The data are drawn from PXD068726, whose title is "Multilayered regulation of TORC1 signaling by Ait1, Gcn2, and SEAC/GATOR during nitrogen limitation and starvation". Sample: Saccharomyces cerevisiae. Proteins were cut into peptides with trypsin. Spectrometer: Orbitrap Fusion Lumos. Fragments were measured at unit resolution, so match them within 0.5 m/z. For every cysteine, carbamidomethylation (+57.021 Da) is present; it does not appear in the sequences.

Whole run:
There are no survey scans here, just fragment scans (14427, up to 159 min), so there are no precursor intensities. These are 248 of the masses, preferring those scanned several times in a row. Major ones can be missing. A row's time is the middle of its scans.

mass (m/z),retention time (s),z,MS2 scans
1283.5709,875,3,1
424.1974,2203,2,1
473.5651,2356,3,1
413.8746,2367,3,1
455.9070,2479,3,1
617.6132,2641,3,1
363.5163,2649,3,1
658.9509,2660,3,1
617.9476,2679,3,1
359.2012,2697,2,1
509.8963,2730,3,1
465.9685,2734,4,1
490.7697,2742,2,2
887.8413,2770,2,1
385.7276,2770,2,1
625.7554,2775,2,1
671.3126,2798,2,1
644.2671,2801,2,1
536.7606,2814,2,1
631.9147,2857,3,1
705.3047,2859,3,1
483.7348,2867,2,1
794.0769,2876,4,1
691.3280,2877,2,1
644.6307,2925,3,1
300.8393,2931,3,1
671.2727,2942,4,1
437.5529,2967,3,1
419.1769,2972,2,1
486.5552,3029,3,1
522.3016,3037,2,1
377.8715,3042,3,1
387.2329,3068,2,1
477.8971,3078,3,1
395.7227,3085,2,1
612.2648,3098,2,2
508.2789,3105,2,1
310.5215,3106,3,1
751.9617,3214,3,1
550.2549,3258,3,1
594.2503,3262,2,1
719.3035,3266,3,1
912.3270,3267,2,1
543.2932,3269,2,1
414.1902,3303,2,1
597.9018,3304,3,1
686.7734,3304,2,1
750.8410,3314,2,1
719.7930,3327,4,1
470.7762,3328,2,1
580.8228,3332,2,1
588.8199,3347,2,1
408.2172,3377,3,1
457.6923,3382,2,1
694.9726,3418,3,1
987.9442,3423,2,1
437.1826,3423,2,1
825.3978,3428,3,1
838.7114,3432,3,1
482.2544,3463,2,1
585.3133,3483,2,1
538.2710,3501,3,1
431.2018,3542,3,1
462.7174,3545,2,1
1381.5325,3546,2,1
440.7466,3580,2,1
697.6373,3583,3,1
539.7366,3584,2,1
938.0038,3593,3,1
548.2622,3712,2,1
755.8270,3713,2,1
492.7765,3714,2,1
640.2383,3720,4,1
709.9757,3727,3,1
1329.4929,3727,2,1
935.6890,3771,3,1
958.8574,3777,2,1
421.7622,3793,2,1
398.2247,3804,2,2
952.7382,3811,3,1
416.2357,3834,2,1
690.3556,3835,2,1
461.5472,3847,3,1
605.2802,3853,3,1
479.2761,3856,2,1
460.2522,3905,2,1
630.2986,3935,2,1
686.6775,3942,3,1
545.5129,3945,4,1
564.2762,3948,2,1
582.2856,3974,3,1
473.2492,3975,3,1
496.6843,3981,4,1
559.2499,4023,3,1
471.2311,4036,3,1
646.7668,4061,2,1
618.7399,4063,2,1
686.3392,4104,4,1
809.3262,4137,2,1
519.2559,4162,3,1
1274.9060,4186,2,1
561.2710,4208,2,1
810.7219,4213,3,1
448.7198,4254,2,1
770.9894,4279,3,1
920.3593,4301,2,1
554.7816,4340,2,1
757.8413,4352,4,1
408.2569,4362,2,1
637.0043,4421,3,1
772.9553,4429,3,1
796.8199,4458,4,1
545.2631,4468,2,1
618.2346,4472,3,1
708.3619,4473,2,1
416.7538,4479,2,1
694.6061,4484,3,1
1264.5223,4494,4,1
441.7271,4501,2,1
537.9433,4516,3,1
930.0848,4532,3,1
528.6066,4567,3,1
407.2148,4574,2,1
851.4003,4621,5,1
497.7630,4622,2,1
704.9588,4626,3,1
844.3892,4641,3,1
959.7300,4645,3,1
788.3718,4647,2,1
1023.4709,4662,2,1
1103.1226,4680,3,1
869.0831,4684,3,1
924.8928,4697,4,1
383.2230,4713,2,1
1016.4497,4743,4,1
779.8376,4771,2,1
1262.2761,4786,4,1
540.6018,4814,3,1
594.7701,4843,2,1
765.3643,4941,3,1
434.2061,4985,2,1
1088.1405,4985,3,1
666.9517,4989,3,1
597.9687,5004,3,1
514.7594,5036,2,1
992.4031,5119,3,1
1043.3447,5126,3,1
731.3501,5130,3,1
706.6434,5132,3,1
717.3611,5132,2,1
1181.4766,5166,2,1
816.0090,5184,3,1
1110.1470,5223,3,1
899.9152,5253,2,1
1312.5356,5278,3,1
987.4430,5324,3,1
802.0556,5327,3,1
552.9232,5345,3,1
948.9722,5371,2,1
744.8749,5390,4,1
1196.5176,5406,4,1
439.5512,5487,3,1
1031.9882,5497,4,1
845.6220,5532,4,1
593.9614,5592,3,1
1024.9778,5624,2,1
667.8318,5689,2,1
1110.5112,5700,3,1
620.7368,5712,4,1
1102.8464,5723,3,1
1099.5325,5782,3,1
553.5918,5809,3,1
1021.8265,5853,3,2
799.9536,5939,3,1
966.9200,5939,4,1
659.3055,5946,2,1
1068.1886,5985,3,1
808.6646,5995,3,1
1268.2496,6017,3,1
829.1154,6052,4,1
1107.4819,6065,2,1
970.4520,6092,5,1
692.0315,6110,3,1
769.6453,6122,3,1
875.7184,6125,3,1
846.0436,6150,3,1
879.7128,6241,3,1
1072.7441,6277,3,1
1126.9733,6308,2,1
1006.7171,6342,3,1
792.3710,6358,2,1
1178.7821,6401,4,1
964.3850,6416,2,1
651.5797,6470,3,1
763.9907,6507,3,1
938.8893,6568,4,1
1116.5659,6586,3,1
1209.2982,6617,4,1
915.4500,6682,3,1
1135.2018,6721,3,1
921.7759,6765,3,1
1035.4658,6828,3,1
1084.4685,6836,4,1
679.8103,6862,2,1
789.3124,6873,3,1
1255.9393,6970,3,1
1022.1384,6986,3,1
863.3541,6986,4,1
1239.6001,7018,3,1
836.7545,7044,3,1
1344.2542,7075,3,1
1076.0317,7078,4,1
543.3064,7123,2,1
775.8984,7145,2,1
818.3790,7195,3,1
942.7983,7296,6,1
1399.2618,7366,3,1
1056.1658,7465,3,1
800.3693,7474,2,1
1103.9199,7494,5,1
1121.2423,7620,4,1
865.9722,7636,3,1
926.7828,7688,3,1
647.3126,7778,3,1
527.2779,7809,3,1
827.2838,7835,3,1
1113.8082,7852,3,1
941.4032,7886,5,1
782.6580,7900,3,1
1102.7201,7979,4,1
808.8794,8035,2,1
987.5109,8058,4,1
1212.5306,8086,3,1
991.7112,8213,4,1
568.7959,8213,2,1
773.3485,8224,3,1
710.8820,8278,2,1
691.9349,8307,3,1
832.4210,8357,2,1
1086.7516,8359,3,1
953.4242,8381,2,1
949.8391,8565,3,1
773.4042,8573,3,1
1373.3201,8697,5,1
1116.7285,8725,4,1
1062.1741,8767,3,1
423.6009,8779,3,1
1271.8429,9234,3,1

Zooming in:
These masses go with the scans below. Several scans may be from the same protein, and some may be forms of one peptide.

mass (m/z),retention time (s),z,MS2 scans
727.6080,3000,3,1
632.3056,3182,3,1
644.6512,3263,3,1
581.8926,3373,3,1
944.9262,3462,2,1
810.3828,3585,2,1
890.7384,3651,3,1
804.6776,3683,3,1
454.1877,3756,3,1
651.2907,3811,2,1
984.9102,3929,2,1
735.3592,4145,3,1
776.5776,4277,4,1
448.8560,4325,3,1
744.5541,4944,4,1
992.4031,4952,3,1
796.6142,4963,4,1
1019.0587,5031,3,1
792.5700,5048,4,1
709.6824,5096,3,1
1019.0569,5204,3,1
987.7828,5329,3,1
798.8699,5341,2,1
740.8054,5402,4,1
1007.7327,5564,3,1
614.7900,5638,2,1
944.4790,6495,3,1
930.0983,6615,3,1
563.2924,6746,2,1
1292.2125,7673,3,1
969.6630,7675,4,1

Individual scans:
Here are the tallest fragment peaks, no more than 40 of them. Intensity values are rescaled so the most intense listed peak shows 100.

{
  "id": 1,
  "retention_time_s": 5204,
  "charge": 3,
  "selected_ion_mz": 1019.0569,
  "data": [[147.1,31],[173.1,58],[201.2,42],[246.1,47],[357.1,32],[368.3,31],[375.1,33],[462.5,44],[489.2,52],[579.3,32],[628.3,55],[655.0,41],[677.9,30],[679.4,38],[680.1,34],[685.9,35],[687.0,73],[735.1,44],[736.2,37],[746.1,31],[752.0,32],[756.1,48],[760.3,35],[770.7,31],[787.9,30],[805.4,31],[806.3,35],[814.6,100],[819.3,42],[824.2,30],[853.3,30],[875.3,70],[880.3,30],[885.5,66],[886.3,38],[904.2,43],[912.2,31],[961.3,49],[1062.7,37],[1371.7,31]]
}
Suggested sequence: ES[Phospho]VHNHS[Phospho]DGDDVDIPM[Oxidation]DDSPVNEEAR
Reliability: about even
Close rivals: ES[Phospho]VHNHSDGDDVDIPM[Oxidation]DDS[Phospho]PVNEEAR (less likely); ESVHNHS[Phospho]DGDDVDIPM[Oxidation]DDS[Phospho]PVNEEAR (less likely)
Assigned peaks for the leading candidate: 246.1 -> y2, 375.1 -> y3, 628.3 -> b11-H3PO4^2, 814.6 -> y7, 853.3 -> b7-H3PO4, 961.3 -> b25^3

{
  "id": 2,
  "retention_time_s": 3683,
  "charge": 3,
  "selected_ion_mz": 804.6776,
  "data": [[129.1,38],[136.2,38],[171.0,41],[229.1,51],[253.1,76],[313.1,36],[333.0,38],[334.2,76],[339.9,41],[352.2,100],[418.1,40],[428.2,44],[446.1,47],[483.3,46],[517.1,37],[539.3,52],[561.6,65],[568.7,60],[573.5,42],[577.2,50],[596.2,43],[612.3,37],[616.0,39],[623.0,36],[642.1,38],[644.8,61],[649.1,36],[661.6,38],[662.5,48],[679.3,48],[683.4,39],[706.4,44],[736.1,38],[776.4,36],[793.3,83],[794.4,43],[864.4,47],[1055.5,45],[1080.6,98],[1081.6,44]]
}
Suggested sequence: NNM[Oxidation]SPNNDDNSIDTASTNTTNR
Reliability: highly likely
Assigned peaks: 229.1 -> b2, 706.4 -> y6, 793.3 -> y7, 794.4 -> y7+i, 864.4 -> y8, 1080.6 -> y10, 1081.6 -> y10+i

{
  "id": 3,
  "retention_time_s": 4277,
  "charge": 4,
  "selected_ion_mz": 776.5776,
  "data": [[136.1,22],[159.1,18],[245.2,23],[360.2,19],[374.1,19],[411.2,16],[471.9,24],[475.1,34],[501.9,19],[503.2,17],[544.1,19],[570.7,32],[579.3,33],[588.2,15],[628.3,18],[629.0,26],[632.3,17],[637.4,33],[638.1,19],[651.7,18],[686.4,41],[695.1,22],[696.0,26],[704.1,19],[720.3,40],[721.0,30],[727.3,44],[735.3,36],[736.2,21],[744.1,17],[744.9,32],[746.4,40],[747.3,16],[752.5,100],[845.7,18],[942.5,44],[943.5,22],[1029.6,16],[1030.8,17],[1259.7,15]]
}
Suggested sequence: ESVHNHS[Phospho]DGDDVDIPM[Oxidation]DDSPVNEEARK
Reliability: about even
Close rivals: ES[Phospho]VHNHSDGDDVDIPM[Oxidation]DDSPVNEEARK (about even)
Assigned peaks for the leading candidate: 374.1 -> y3, 471.9 -> y8^2, 501.9 -> y13^3 or b14-H3PO4^3, 503.2 -> y4, 588.2 -> b11-H3PO4^2, 632.3 -> y5, 637.4 -> b11^2, 638.1 -> b12-H3PO4^2, 704.1 -> b6 or y12^2, 735.3 -> b13-H2O^2, 744.1 -> b13^2, 746.4 -> y6, 747.3 -> y6+i, 942.5 -> y8, 943.5 -> y8+i, 1029.6 -> y9, 1030.8 -> y18^2, 1259.7 -> y11

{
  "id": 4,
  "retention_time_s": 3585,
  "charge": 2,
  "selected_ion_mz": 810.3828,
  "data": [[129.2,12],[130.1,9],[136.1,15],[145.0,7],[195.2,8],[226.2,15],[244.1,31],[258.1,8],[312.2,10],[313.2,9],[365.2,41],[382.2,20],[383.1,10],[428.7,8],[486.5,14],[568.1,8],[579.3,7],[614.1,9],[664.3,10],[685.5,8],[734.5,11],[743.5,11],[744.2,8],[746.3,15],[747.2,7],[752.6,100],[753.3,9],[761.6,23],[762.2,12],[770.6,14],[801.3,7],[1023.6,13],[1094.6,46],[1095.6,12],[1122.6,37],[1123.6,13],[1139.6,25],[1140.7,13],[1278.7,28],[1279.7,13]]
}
Suggested sequence: RNTNIYSSSVSS[Phospho]PK
Reliability: more likely than not
Close rivals: RNTNIYSSSVS[Phospho]SPK (less likely)
Assigned peaks for the leading candidate: 129.2 -> a1 or y1-H2O, 136.1 -> imm. Y, 226.2 -> y2-H2O, 244.1 -> y2, 486.5 -> b4, 568.1 -> y10^2, 579.3 -> y5-H2O, 734.5 -> a6, 744.2 -> b6-H2O, 753.3 -> y7-H2O, 761.6 -> precursor-H3PO4^2, 762.2 -> b6, 801.3 -> precursor-H2O^2, 1023.6 -> b9, 1094.6 -> a10, 1122.6 -> b10, 1123.6 -> b10+i, 1278.7 -> b12-H3PO4, 1279.7 -> b12-H3PO4+i

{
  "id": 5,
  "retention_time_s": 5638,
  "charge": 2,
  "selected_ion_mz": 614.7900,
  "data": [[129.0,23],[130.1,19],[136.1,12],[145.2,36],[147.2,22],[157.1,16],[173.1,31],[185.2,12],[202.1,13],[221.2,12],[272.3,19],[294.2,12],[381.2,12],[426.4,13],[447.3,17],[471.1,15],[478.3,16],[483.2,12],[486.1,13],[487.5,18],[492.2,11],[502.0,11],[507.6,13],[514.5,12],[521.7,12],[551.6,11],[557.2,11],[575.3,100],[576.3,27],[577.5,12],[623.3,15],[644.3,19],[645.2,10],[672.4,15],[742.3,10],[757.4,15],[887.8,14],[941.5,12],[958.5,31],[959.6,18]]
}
Suggested sequence: ATSNLS[Phospho]PPSFK
Reliability: almost certain
Assigned peaks: 145.2 -> a2, 147.2 -> y1, 173.1 -> b2, 294.2 -> y2, 381.2 -> y3, 478.3 -> y4, 575.3 -> y5, 576.3 -> y5+i, 644.3 -> y6-H3PO4, 645.2 -> y6-H3PO4+i, 742.3 -> y6, 757.4 -> y7-H3PO4, 958.5 -> y9-H3PO4, 959.6 -> y9-H3PO4+i

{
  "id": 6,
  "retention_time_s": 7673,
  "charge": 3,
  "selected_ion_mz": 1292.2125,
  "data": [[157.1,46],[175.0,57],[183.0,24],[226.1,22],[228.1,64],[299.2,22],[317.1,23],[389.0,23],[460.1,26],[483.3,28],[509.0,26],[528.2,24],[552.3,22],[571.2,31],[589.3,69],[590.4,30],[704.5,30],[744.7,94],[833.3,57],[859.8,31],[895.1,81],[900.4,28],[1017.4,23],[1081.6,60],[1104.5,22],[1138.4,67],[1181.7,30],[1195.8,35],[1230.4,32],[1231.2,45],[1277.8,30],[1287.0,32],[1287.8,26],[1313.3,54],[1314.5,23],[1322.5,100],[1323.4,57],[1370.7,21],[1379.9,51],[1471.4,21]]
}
Suggested sequence: SSAAASDNDSIDAIS[Phospho]DLEEDANDGLVDRDEDEGVER
Reliability: highly likely
Assigned peaks: 157.1 -> y1-H2O or b2-H2O, 175.0 -> y1 or b2, 228.1 -> b3-H2O, 299.2 -> b4-H2O, 317.1 -> b4, 460.1 -> y4, 589.3 -> y5, 704.5 -> y6 or b8, 833.3 -> y7, 895.1 -> y16^2, 1081.6 -> y19^2, 1104.5 -> y9, 1138.4 -> y20^2, 1195.8 -> y21^2, 1230.4 -> b25-H3PO4^2 or y22-H3PO4^2, 1322.5 -> y24-H3PO4^2, 1379.9 -> y25-H3PO4^2

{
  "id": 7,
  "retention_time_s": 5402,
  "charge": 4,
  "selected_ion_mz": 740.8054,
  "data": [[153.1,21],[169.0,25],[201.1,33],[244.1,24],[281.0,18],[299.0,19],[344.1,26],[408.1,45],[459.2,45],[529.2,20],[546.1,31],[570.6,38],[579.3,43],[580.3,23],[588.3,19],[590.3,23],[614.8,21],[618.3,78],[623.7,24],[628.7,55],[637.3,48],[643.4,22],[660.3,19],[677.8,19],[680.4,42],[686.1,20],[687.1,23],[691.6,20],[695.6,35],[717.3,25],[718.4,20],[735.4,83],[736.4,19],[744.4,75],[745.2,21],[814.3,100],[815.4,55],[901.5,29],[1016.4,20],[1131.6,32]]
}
Suggested sequence: ESVHNHS[Phospho]DGDDVDIPMDDSPVNEEAR as its M+1 isotope
Reliability: about even
Close rivals: ES[Phospho]VHNHSDGDDVDIPMDDSPVNEEAR as its M+1 isotope (less likely)
Assigned peaks for the leading candidate: 588.3 -> b11-H3PO4^2, 618.3 -> y5, 637.3 -> b11^2, 680.4 -> y12^2, 687.1 -> b12^2 or b18^3, 695.6 -> b13-H3PO4^2, 717.3 -> y6, 744.4 -> b13^2, 814.3 -> y7, 815.4 -> y7+i, 901.5 -> y8, 1016.4 -> y9, 1131.6 -> y10

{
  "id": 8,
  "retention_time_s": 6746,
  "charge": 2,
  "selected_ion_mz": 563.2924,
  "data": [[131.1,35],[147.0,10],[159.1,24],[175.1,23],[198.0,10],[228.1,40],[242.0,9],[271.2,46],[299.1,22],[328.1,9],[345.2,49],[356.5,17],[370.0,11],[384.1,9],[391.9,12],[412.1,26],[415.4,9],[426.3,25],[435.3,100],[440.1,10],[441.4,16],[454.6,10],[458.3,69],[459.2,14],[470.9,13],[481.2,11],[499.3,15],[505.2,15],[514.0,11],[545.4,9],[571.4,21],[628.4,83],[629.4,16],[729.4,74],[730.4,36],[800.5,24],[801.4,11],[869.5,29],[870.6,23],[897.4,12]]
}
Suggested sequence: SAS[Phospho]ATGILGLR
Reliability: almost certain
Assigned peaks: 131.1 -> a2, 159.1 -> b2, 175.1 -> y1, 228.1 -> b3-H3PO4, 299.1 -> b4-H3PO4, 328.1 -> y3-NH3, 345.2 -> y3, 435.3 -> y9-H3PO4^2, 458.3 -> y4, 459.2 -> y4+i, 470.9 -> y10-H3PO4^2, 571.4 -> y5, 628.4 -> y6, 629.4 -> y6+i, 729.4 -> y7, 730.4 -> y7+i, 800.5 -> y8, 801.4 -> y8+i, 869.5 -> y9-H3PO4

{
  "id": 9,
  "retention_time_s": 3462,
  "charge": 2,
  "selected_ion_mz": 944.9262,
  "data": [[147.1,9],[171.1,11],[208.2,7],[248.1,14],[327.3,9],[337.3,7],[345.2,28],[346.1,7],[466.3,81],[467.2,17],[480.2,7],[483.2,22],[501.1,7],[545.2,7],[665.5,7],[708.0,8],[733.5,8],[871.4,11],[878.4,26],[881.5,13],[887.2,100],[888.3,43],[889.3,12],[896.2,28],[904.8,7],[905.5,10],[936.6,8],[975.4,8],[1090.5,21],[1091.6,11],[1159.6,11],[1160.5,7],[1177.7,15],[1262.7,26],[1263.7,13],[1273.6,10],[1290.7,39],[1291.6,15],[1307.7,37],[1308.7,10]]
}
Suggested sequence: RSSTINNDSDSLSS[Phospho]PTK
Reliability: more likely than not
Close rivals: RSSTINNDSDSLS[Phospho]SPTK (less likely)
Assigned peaks for the leading candidate: 147.1 -> y1, 248.1 -> y2, 327.3 -> y3-H2O, 345.2 -> y3, 545.2 -> b5, 871.4 -> b8-NH3, 896.2 -> precursor-H3PO4^2, 975.4 -> b9, 1090.5 -> b10, 1091.6 -> b10+i, 1159.6 -> b11-H2O, 1177.7 -> b11, 1273.6 -> b12-NH3, 1290.7 -> b12, 1291.6 -> b12+i

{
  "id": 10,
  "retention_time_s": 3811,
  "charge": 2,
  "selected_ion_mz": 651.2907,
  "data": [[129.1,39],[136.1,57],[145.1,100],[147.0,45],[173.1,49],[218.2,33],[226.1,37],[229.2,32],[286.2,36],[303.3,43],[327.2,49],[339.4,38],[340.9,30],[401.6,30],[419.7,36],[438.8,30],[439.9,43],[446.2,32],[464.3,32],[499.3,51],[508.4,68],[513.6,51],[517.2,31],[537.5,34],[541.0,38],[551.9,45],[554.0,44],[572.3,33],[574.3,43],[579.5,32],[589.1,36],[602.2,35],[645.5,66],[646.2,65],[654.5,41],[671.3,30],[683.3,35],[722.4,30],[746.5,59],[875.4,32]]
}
Suggested sequence: TAS[Phospho]SETAENIAK
Reliability: about even
Close rivals: TASS[Phospho]ETAENIAK (about even); T[Phospho]ASSETAENIAK (less likely)
Assigned peaks for the leading candidate: 129.1 -> y1-H2O, 145.1 -> a2, 147.0 -> y1, 173.1 -> b2, 218.2 -> y2, 574.3 -> y5, 602.2 -> precursor-H3PO4^2, 645.5 -> y6, 746.5 -> y7, 875.4 -> y8

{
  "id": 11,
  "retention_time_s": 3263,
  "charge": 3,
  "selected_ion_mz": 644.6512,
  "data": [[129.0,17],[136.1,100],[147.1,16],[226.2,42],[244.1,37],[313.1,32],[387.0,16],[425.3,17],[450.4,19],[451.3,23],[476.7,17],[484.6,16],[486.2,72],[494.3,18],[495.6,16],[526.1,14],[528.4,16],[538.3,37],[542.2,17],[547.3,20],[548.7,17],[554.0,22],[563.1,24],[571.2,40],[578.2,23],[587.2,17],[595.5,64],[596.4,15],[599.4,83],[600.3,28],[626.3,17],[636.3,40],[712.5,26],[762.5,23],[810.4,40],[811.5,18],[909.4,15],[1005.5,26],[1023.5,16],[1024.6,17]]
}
Suggested sequence: RNTNIYSSSVSSPKS[Phospho]PK
Reliability: almost certain
Assigned peaks: 129.0 -> a1 or y1-H2O, 136.1 -> imm. Y, 147.1 -> y1, 226.2 -> y2-H2O, 244.1 -> y2, 313.1 -> y3-H3PO4, 425.3 -> b7^2, 486.2 -> b4, 538.3 -> y5-H3PO4, 542.2 -> y10^2, 599.4 -> b5, 600.3 -> b5+i, 636.3 -> y5, 762.5 -> b6, 810.4 -> y7, 909.4 -> y8, 1005.5 -> b9-H2O, 1023.5 -> b9

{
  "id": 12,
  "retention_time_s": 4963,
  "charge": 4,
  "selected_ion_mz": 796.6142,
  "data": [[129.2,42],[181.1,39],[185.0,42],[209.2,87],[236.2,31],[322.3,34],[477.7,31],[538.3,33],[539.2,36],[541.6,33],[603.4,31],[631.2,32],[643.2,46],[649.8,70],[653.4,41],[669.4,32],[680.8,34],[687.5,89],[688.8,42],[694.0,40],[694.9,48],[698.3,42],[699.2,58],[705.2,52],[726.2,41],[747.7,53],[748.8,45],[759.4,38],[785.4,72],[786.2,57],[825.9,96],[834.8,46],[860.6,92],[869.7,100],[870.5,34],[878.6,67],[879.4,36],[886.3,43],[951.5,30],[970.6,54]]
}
Suggested sequence: HALSEDSISHTGN[Deamidated]GSSSSPSSASLTPVTSSS[Phospho]K
Reliability: more likely than not
Assigned peaks: 129.2 -> y1-H2O, 181.1 -> a2, 209.2 -> b2, 322.3 -> b3, 538.3 -> b5, 653.4 -> b6, 687.5 -> y7-H3PO4, 785.4 -> y7, 834.8 -> b17^2, 878.6 -> b18^2, 886.3 -> y8, 970.6 -> b20^2

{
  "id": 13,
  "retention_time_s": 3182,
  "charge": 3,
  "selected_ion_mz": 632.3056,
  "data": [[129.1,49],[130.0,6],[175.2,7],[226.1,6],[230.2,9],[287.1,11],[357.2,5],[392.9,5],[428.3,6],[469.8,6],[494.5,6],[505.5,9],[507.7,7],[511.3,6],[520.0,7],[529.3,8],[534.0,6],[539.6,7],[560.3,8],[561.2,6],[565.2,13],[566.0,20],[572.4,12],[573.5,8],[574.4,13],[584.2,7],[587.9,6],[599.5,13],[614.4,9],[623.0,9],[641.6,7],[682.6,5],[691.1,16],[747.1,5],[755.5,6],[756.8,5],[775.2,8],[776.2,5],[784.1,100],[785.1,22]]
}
Suggested sequence: TKGEVNENS[Phospho]APDLQRR as its M+1 isotope
Reliability: highly likely
Assigned peaks: 175.2 -> y1, 230.2 -> b2, 287.1 -> b3, 392.9 -> y6^2, 572.4 -> y4, 574.4 -> b15^3, 599.5 -> precursor-H3PO4^3, 641.6 -> y11-H3PO4^2, 691.1 -> y12-H3PO4^2, 755.5 -> y13-H3PO4^2, 784.1 -> y14-H3PO4^2

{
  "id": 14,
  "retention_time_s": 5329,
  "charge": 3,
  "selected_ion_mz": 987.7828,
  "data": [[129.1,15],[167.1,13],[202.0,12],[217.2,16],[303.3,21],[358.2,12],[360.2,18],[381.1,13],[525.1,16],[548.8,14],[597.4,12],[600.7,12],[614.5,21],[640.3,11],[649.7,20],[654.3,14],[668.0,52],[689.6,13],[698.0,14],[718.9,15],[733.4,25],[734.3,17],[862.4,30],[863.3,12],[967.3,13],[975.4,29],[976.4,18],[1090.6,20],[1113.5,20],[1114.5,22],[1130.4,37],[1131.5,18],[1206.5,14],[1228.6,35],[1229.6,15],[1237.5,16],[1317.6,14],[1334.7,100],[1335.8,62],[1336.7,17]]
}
Suggested sequence: NRANS[Phospho]STSSENPSLTPFDIESNNDRK as its M+1 isotope
Reliability: less likely
Close rivals: NRANSS[Phospho]TSSENPSLTPFDIESNNDRK as its M+1 isotope (less likely); NRANSSTS[Phospho]SENPSLTPFDIESNNDRK as its M+1 isotope (less likely); NRANSST[Phospho]SSENPSLTPFDIESNNDRK as its M+1 isotope (less likely)
Assigned peaks for the leading candidate: 129.1 -> y1-H2O, 303.3 -> y2, 614.5 -> b12-H3PO4^2, 668.0 -> y11^2, 698.0 -> b13-H2O^2, 733.4 -> y6, 862.4 -> y7, 863.3 -> y7+i, 975.4 -> y8, 976.4 -> y8+i, 1090.6 -> y9, 1114.5 -> b10, 1130.4 -> b11-H3PO4, 1131.5 -> b11-H3PO4+i, 1228.6 -> b11, 1229.6 -> b11+i, 1237.5 -> y10, 1317.6 -> y11-NH3, 1334.7 -> y11, 1335.8 -> y11+i

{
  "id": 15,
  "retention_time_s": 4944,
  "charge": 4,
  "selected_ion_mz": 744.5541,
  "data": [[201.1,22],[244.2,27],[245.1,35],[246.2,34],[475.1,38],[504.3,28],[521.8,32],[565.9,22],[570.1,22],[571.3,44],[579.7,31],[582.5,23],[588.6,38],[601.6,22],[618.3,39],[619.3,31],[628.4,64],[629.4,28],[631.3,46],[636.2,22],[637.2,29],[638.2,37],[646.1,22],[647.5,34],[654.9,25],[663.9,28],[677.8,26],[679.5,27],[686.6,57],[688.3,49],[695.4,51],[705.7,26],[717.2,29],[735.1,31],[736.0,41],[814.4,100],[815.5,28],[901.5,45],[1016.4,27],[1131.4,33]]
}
Suggested sequence: ES[Phospho]VHNHSDGDDVDIPM[Oxidation]DDSPVNEEAR
Reliability: about even
Close rivals: ESVHNHS[Phospho]DGDDVDIPM[Oxidation]DDSPVNEEAR (about even)
Assigned peaks for the leading candidate: 504.3 -> y4, 579.7 -> b10^2, 588.6 -> b11-H3PO4^2, 618.3 -> y5, 637.2 -> b11^2, 688.3 -> y12^2, 695.4 -> b13-H3PO4^2, 717.2 -> y6, 814.4 -> y7, 815.5 -> y7+i, 901.5 -> y8, 1016.4 -> y9, 1131.4 -> y10

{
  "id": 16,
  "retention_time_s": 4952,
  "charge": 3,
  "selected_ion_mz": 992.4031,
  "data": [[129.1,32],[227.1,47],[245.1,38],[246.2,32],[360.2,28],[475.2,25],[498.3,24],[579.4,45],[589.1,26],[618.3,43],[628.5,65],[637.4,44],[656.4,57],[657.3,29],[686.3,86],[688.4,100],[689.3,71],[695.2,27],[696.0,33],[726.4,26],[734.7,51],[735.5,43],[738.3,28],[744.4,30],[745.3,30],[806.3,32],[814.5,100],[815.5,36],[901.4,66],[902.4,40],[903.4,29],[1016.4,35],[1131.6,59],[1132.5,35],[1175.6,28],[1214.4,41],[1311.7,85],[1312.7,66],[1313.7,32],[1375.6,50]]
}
Suggested sequence: ESVHNHS[Phospho]DGDDVDIPM[Oxidation]DDSPVNEEAR
Reliability: about even
Close rivals: ES[Phospho]VHNHSDGDDVDIPM[Oxidation]DDSPVNEEAR (about even)
Assigned peaks for the leading candidate: 227.1 -> b4^2, 618.3 -> y5, 637.4 -> b11^2, 688.4 -> y12^2, 695.2 -> b13-H3PO4^2, 744.4 -> b13^2, 745.3 -> y13^2, 814.5 -> y7, 815.5 -> y7+i, 901.4 -> y8, 902.4 -> y8+i, 1016.4 -> y9, 1131.6 -> y10, 1132.5 -> y10+i, 1175.6 -> b11-H3PO4, 1375.6 -> y12

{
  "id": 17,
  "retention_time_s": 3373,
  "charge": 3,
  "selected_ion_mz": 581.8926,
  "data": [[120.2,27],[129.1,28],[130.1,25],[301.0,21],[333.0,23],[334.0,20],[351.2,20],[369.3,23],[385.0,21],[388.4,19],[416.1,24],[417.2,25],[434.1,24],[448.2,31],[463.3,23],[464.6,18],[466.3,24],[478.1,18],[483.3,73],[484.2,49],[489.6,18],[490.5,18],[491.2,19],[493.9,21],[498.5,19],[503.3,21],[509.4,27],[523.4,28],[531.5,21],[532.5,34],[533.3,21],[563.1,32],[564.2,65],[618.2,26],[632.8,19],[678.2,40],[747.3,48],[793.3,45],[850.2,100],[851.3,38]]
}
Suggested sequence: N[Deamidated]GKDSDEFGDDDDGEK
Reliability: highly likely
Assigned peaks: 120.2 -> imm. F, 129.1 -> y1-H2O, 301.0 -> b3, 333.0 -> y3, 416.1 -> b4, 448.2 -> y4, 503.3 -> b5, 563.1 -> y5, 564.2 -> y10^2, 618.2 -> b6, 678.2 -> y6, 747.3 -> b7, 793.3 -> y7, 850.2 -> y8, 851.3 -> y8+i

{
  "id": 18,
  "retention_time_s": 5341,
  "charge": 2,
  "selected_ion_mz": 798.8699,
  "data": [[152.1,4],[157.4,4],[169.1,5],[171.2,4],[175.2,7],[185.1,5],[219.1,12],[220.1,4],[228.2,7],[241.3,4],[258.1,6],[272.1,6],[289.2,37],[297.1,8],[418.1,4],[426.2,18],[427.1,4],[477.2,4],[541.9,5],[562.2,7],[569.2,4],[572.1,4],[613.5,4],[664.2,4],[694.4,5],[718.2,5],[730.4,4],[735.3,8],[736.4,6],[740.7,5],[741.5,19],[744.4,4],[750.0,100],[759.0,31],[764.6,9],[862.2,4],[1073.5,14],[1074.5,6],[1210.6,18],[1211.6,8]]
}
Suggested sequence: RAS[Phospho]EPQLPSFDNR
Reliability: almost certain
Assigned peaks: 175.2 -> y1, 228.2 -> b2, 272.1 -> y2-NH3, 289.2 -> y2, 297.1 -> b3-H3PO4, 426.2 -> b4-H3PO4, 427.1 -> b4-H3PO4+i, 735.3 -> y6, 750.0 -> precursor-H3PO4^2, 862.2 -> b7, 1073.5 -> y9, 1074.5 -> y9+i, 1210.6 -> b11-H3PO4, 1211.6 -> b11-H3PO4+i

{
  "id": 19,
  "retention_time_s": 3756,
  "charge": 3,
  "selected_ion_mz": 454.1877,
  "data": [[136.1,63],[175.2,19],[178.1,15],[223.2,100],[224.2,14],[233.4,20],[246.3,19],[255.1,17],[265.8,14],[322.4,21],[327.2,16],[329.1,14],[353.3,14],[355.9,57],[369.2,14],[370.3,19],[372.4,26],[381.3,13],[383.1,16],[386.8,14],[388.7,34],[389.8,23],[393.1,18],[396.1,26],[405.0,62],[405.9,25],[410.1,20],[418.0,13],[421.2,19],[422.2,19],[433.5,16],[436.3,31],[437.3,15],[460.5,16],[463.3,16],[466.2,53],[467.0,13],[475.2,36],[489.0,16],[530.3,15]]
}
Suggested sequence: S[Phospho]YSANDLHM[Oxidation]AR
Reliability: about even
Close rivals: SYS[Phospho]ANDLHM[Oxidation]AR (less likely); SY[Phospho]SANDLHM[Oxidation]AR (less likely)
Assigned peaks for the leading candidate: 136.1 -> imm. Y, 175.2 -> y1, 246.3 -> y2, 322.4 -> y5^2, 393.1 -> y3, 418.0 -> b3, 489.0 -> b4, 530.3 -> y4

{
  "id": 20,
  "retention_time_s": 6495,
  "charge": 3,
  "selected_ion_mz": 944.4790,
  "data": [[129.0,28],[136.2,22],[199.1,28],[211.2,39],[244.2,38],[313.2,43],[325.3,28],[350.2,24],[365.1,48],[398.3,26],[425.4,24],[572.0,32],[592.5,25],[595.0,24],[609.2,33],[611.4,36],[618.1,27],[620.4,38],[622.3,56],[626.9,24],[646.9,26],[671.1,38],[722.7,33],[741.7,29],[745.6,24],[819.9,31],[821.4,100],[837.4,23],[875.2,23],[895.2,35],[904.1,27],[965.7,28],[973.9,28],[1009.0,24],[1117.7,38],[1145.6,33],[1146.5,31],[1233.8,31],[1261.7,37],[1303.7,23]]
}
Suggested sequence: TPNAVYREENSPIQSPVQPILSS[Phospho]PK
Reliability: more likely than not
Close rivals: TPNAVYREENSPIQSPVQPILS[Phospho]SPK (less likely)
Assigned peaks for the leading candidate: 129.0 -> y1-H2O, 136.2 -> imm. Y, 199.1 -> b2, 244.2 -> y2, 313.2 -> b3 or y3-H3PO4, 611.4 -> y5, 821.4 -> y7, 837.4 -> y16-H3PO4^2, 1145.6 -> y10, 1146.5 -> y10+i, 1261.7 -> b11

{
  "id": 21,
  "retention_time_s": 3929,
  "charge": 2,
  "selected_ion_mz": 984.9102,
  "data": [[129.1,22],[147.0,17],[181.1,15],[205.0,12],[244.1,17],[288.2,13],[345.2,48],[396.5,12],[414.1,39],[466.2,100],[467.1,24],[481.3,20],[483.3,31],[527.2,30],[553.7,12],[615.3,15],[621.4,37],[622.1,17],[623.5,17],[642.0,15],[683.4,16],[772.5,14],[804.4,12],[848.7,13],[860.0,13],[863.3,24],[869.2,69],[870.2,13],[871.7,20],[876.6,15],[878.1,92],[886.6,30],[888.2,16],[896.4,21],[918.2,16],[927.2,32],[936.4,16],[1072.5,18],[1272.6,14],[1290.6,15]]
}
Suggested sequence: RSSTINNDSDSLS[Phospho]S[Phospho]PTK
Reliability: less likely
Close rivals: RSSTINNDS[Phospho]DSLSS[Phospho]PTK (less likely); RSS[Phospho]TINNDSDSLSS[Phospho]PTK (less likely); RSSTINNDSDS[Phospho]LSS[Phospho]PTK (less likely)
Assigned peaks for the leading candidate: 129.1 -> a1 or y1-H2O, 147.0 -> y1, 244.1 -> b2, 345.2 -> y3, 414.1 -> y4-H3PO4 or b4-H2O, 527.2 -> b5-H2O, 863.3 -> y15^2 or b16-H3PO4^2, 888.2 -> b8, 896.4 -> y8-H3PO4, 936.4 -> precursor-H3PO4^2, 1072.5 -> b10-H2O, 1272.6 -> b12-H2O, 1290.6 -> b12

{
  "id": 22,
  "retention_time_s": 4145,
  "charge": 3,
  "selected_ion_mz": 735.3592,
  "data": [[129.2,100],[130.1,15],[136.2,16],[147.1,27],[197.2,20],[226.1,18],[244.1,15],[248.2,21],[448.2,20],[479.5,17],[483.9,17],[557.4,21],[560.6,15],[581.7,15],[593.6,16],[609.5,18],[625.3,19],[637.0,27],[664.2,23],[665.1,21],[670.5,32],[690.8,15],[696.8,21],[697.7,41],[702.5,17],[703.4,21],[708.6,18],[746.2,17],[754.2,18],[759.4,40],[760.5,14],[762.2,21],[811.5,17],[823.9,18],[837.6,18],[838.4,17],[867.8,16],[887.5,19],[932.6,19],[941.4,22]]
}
Suggested sequence: KLS[Phospho]SSMPNS[Phospho]PKKPVDSLTK
Reliability: less likely
Close rivals: KLSS[Phospho]SMPNS[Phospho]PKKPVDSLTK (less likely); KLSSS[Phospho]MPNS[Phospho]PKKPVDSLTK (less likely)
Assigned peaks for the leading candidate: 129.2 -> y1-H2O, 147.1 -> y1, 248.2 -> y2, 448.2 -> y4, 697.7 -> y12^2, 746.2 -> y13^2, 759.4 -> y7, 760.5 -> y7+i, 811.5 -> y14^2 or b7, 887.5 -> y8

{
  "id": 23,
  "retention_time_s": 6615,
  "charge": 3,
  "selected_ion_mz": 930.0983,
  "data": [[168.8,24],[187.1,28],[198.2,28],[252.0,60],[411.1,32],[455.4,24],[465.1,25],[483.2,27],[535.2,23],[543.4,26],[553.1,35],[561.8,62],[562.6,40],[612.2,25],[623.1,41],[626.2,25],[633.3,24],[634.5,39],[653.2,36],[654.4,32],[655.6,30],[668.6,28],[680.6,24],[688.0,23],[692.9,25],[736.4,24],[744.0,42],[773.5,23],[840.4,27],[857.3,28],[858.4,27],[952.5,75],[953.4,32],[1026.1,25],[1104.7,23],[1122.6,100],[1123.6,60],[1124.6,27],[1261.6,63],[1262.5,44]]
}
Suggested sequence: GSNSRDYNSFNT[Phospho]LEPPAIFQQGHK as its M+1 isotope
Reliability: less likely
Close rivals: GS[Phospho]NSRDYNSFNTLEPPAIFQQGHK as its M+1 isotope (less likely); GSNS[Phospho]RDYNSFNTLEPPAIFQQGHK as its M+1 isotope (less likely); GSNSRDYNS[Phospho]FNTLEPPAIFQQGHK as its M+1 isotope (less likely)
Assigned peaks for the leading candidate: 252.0 -> b5^2, 465.1 -> y8^2, 561.8 -> y10^2, 626.2 -> y11^2 or y16-H2O^3, 744.0 -> y6, 773.5 -> y13^2, 840.4 -> y7-NH3, 857.3 -> y7, 1122.6 -> y10, 1123.6 -> y10+i

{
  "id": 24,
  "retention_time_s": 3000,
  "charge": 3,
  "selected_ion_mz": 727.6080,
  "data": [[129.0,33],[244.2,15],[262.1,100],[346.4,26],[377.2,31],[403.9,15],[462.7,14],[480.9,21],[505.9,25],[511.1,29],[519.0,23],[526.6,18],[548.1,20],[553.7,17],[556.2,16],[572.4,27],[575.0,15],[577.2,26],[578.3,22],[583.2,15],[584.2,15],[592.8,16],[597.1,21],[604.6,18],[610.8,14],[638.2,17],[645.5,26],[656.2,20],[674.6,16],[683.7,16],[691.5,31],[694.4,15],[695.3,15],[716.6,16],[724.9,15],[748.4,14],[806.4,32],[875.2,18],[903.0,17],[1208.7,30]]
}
Suggested sequence: NGKDS[Phospho]DEFGDDDDGEKDSR
Reliability: highly likely
Assigned peaks: 244.2 -> y2-H2O, 262.1 -> y2, 346.4 -> y6^2 or y9^3, 377.2 -> y3, 403.9 -> y7^2 or y11^3, 519.0 -> y9^2, 691.5 -> y6, 695.3 -> precursor-H3PO4^3, 806.4 -> y7, 903.0 -> b16^2, 1208.7 -> y11

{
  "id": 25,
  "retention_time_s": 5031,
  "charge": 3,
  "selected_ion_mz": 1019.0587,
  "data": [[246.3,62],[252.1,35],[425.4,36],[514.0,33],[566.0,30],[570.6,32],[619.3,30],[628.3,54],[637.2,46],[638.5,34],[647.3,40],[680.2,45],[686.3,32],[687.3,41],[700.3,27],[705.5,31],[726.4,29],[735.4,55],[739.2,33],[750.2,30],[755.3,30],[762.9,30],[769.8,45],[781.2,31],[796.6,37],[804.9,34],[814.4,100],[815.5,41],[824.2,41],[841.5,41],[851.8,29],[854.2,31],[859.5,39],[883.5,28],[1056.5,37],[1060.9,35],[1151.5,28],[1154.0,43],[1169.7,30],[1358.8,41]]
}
Suggested sequence: ES[Phospho]VHNHS[Phospho]DGDDVDIPM[Oxidation]DDSPVNEEAR
Reliability: about even
Close rivals: ESVHNHS[Phospho]DGDDVDIPM[Oxidation]DDS[Phospho]PVNEEAR (less likely); ES[Phospho]VHNHSDGDDVDIPM[Oxidation]DDS[Phospho]PVNEEAR (less likely)
Assigned peaks for the leading candidate: 246.3 -> y2, 628.3 -> b11-H3PO4^2, 647.3 -> b5, 686.3 -> b6-H3PO4 or b18-H3PO4^3, 700.3 -> y6-NH3, 735.4 -> b13-H3PO4^2, 814.4 -> y7, 815.5 -> y7+i, 851.8 -> y15^2 or b22^3, 883.5 -> y8-H2O

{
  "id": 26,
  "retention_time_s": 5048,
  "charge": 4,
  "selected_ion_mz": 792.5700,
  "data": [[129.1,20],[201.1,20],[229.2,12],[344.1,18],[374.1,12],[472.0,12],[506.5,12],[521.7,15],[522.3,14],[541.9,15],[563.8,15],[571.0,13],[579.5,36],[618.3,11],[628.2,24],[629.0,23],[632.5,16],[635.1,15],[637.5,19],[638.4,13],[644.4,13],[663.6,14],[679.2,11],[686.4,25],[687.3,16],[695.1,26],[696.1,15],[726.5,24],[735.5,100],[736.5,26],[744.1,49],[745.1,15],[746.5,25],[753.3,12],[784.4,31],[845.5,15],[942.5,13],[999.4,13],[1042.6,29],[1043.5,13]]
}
Suggested sequence: ESVHNHS[Phospho]DGDDVDIPMDDS[Phospho]PVNEEARK
Reliability: highly likely
Close rivals: ES[Phospho]VHNHSDGDDVDIPMDDS[Phospho]PVNEEARK (less likely)
Assigned peaks for the leading candidate: 129.1 -> y1-H2O, 374.1 -> y3 or y6^2, 472.0 -> y8^2, 506.5 -> y9-H3PO4^2, 522.3 -> b9^2, 579.5 -> b10^2, 632.5 -> y5, 637.5 -> b11^2, 686.4 -> b6-H2O, 735.5 -> y13-H3PO4^2 or b13-H2O^2, 744.1 -> b13^2, 746.5 -> y6, 784.4 -> y13^2, 845.5 -> y7, 942.5 -> y8, 1042.6 -> y19-H3PO4^2

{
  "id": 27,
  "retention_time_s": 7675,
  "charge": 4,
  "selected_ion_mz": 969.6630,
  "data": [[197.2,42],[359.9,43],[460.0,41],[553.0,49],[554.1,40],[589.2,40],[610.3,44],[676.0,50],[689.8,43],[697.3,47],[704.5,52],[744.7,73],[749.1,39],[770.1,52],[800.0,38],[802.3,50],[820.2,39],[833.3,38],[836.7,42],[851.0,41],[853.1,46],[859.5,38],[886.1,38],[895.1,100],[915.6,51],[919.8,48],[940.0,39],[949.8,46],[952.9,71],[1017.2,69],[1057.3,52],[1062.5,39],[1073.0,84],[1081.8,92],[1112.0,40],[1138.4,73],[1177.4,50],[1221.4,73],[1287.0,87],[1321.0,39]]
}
Suggested sequence: S[Phospho]SAAASDNDSIDAISDLEEDANDGLVDRDEDEGVER as its M+1 isotope
Reliability: less likely
Close rivals: SS[Phospho]AAASDNDSIDAISDLEEDANDGLVDRDEDEGVER as its M+1 isotope (less likely); SSAAASDNDSIDAIS[Phospho]DLEEDANDGLVDRDEDEGVER as its M+1 isotope (less likely); SSAAAS[Phospho]DNDSIDAISDLEEDANDGLVDRDEDEGVER as its M+1 isotope (less likely)
Assigned peaks for the leading candidate: 460.0 -> y4, 553.0 -> y9^2, 589.2 -> y5, 704.5 -> y6, 833.3 -> y7, 895.1 -> y16^2, 1017.2 -> y18^2, 1081.8 -> y19^2, 1138.4 -> y20^2

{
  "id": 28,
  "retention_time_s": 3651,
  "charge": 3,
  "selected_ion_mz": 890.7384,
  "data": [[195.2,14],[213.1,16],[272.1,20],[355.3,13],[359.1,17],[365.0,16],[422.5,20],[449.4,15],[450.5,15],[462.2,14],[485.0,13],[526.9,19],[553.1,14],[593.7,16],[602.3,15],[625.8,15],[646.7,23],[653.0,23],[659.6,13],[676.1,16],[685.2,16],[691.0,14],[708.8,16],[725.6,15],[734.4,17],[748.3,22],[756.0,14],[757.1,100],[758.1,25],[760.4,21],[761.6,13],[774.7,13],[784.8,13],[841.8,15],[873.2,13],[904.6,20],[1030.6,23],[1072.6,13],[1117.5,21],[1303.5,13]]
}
Suggested sequence: no confident match

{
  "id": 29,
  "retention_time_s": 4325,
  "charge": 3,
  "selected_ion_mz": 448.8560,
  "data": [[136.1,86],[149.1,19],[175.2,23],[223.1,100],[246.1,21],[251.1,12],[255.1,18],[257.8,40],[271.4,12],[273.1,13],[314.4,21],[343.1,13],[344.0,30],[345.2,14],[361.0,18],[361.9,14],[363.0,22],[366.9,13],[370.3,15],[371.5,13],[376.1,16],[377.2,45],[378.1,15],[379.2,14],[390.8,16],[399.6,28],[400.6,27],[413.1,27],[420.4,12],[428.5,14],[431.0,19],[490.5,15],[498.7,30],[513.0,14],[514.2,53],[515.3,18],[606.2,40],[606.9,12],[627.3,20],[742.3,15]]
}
Suggested sequence: SYS[Phospho]ANDLHMAR
Reliability: highly likely
Assigned peaks: 136.1 -> imm. Y, 175.2 -> y1, 223.1 -> a2, 246.1 -> y2, 251.1 -> b2, 257.8 -> y4^2, 314.4 -> y5^2, 377.2 -> y3, 378.1 -> y3+i, 498.7 -> y9-H3PO4^2, 514.2 -> y4, 515.3 -> y4+i, 627.3 -> y5, 742.3 -> y6

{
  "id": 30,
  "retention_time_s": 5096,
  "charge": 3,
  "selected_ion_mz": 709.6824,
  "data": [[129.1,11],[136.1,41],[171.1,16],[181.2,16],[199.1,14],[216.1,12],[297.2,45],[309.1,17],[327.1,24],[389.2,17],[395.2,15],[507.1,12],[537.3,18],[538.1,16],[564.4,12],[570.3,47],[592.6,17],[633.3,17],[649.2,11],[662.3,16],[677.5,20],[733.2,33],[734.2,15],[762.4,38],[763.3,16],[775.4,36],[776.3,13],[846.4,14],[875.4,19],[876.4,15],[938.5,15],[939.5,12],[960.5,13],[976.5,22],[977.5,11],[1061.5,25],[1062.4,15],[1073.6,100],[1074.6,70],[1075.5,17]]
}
Suggested sequence: RGT[Phospho]PLGIYQTNLYGHNSR
Reliability: almost certain
Assigned peaks: 129.1 -> a1, 136.1 -> imm. Y, 297.2 -> b3-H3PO4, 395.2 -> b3, 570.3 -> y5, 592.6 -> b11-H3PO4^2, 662.3 -> b6, 733.2 -> y6, 734.2 -> y6+i, 775.4 -> b7, 776.3 -> b7+i, 846.4 -> y7, 938.5 -> b8, 939.5 -> b8+i, 960.5 -> y8, 1061.5 -> y9, 1062.4 -> y9+i

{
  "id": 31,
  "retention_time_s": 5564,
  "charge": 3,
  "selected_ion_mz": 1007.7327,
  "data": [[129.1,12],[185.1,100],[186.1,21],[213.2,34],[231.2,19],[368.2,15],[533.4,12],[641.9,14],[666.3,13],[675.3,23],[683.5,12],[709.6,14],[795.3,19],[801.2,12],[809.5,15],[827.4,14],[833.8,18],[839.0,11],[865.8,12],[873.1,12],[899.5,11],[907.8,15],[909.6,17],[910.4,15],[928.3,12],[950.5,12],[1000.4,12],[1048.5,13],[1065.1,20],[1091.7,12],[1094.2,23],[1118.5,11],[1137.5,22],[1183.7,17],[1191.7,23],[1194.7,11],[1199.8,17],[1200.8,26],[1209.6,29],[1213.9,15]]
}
Suggested sequence: no peptide assigned

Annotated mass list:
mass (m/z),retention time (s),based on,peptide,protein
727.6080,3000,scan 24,NGKDS[Phospho]DEFGDDDDGEKDSR,RRP12
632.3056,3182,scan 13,TKGEVNENS[Phospho]APDLQRR as its M+1 isotope,NPA3
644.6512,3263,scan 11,RNTNIYSSSVSSPKS[Phospho]PK,CYK3
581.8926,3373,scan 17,N[Deamidated]GKDSDEFGDDDDGEK,RRP12
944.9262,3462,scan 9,RSSTINNDSDSLSS[Phospho]PTK (site uncertain),SSD1
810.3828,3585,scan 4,RNTNIYSSSVSS[Phospho]PK (site uncertain),CYK3
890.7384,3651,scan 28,not assigned,-
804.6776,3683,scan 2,NNM[Oxidation]SPNNDDNSIDTASTNTTNR,HSF1
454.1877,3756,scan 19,S[Phospho]YSANDLHM[Oxidation]AR (site uncertain),CYK3
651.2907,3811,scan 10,TAS[Phospho]SETAENIAK (site uncertain),NPA3
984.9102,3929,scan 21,RSSTINNDSDSLS[Phospho]S[Phospho]PTK (only a guess),"SSD1, if the peptide is right"
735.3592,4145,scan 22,KLS[Phospho]SSMPNS[Phospho]PKKPVDSLTK (site uncertain),CYK3
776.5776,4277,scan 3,ESVHNHS[Phospho]DGDDVDIPM[Oxidation]DDSPVNEEARK (site uncertain),HRB1
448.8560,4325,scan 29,SYS[Phospho]ANDLHMAR,CYK3
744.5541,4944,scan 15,ES[Phospho]VHNHSDGDDVDIPM[Oxidation]DDSPVNEEAR (site uncertain),HRB1
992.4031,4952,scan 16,ESVHNHS[Phospho]DGDDVDIPM[Oxidation]DDSPVNEEAR (site uncertain),HRB1
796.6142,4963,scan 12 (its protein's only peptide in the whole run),HALSEDSISHTGN[Deamidated]GSSSSPSSASLTPVTSSS[Phospho]K (uncertain),"BUL1, if the peptide is right (rests on one peptide)"
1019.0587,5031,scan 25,ES[Phospho]VHNHS[Phospho]DGDDVDIPM[Oxidation]DDSPVNEEAR (site uncertain),HRB1
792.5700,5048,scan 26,ESVHNHS[Phospho]DGDDVDIPMDDS[Phospho]PVNEEARK (site uncertain),HRB1
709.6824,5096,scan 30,RGT[Phospho]PLGIYQTNLYGHNSR,HSF1
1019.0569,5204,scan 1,ES[Phospho]VHNHS[Phospho]DGDDVDIPM[Oxidation]DDSPVNEEAR (site uncertain),HRB1
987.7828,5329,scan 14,NRANS[Phospho]STSSENPSLTPFDIESNNDRK as its M+1 isotope (only a guess),"HSF1, if the peptide is right"
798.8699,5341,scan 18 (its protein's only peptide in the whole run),RAS[Phospho]EPQLPSFDNR,YNR014W (rests on one peptide)
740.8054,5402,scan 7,ESVHNHS[Phospho]DGDDVDIPMDDSPVNEEAR as its M+1 isotope (site uncertain),HRB1
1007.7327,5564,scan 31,not assigned,-
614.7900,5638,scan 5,ATSNLS[Phospho]PPSFK,SSD1
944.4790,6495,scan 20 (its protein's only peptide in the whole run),TPNAVYREENSPIQSPVQPILSS[Phospho]PK (site uncertain),AME1 (rests on one peptide)
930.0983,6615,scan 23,GSNSRDYNSFNT[Phospho]LEPPAIFQQGHK as its M+1 isotope (only a guess),"SSD1, if the peptide is right"
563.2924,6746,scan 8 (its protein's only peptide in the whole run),SAS[Phospho]ATGILGLR,BUL1 (rests on one peptide)
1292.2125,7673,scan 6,SSAAASDNDSIDAIS[Phospho]DLEEDANDGLVDRDEDEGVER,NPA3
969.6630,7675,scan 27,S[Phospho]SAAASDNDSIDAISDLEEDANDGLVDRDEDEGVER as its M+1 isotope (only a guess),"NPA3, if the peptide is right"

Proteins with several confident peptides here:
- Scans 1, 3, 7, 15, 16, 25 and 26: 2 peptides of Serine/arginine (SR)-type shuttling mRNA binding protein HRB1 (HRB1, P38922). These scans cover residues 337-363 of its 454 residues.
- Scans 2 and 30: 2 peptides of Heat shock transcription factor (HSF1, P10961). These scans cover residues 95-112 and 468-489 of its 833 residues. Scan 14 may belong here too.
- Scans 4, 11, 19, 22 and 29: 4 peptides of Cytokinesis protein 3 (CYK3, Q07533). These scans cover residues 114-132, 207-217 and 340-356 of its 885 residues.
- Scans 5 and 9: 2 peptides of Protein SSD1 (SSD1, P24276). These scans cover residues 226-236 and 479-495 of its 1250 residues. Scans 21 and 23 may belong here too.
- Scans 6, 10 and 13: 3 peptides of GPN-loop GTPase 1 (NPA3, P47122). These scans cover residues 299-334, 344-359 and 370-381 of its 385 residues. Scan 27 may belong here too.
- Scans 17 and 24: 2 peptides of Ribosomal RNA-processing protein 12 (RRP12, Q12754). These scans cover residues 1182-1200 of its 1228 residues.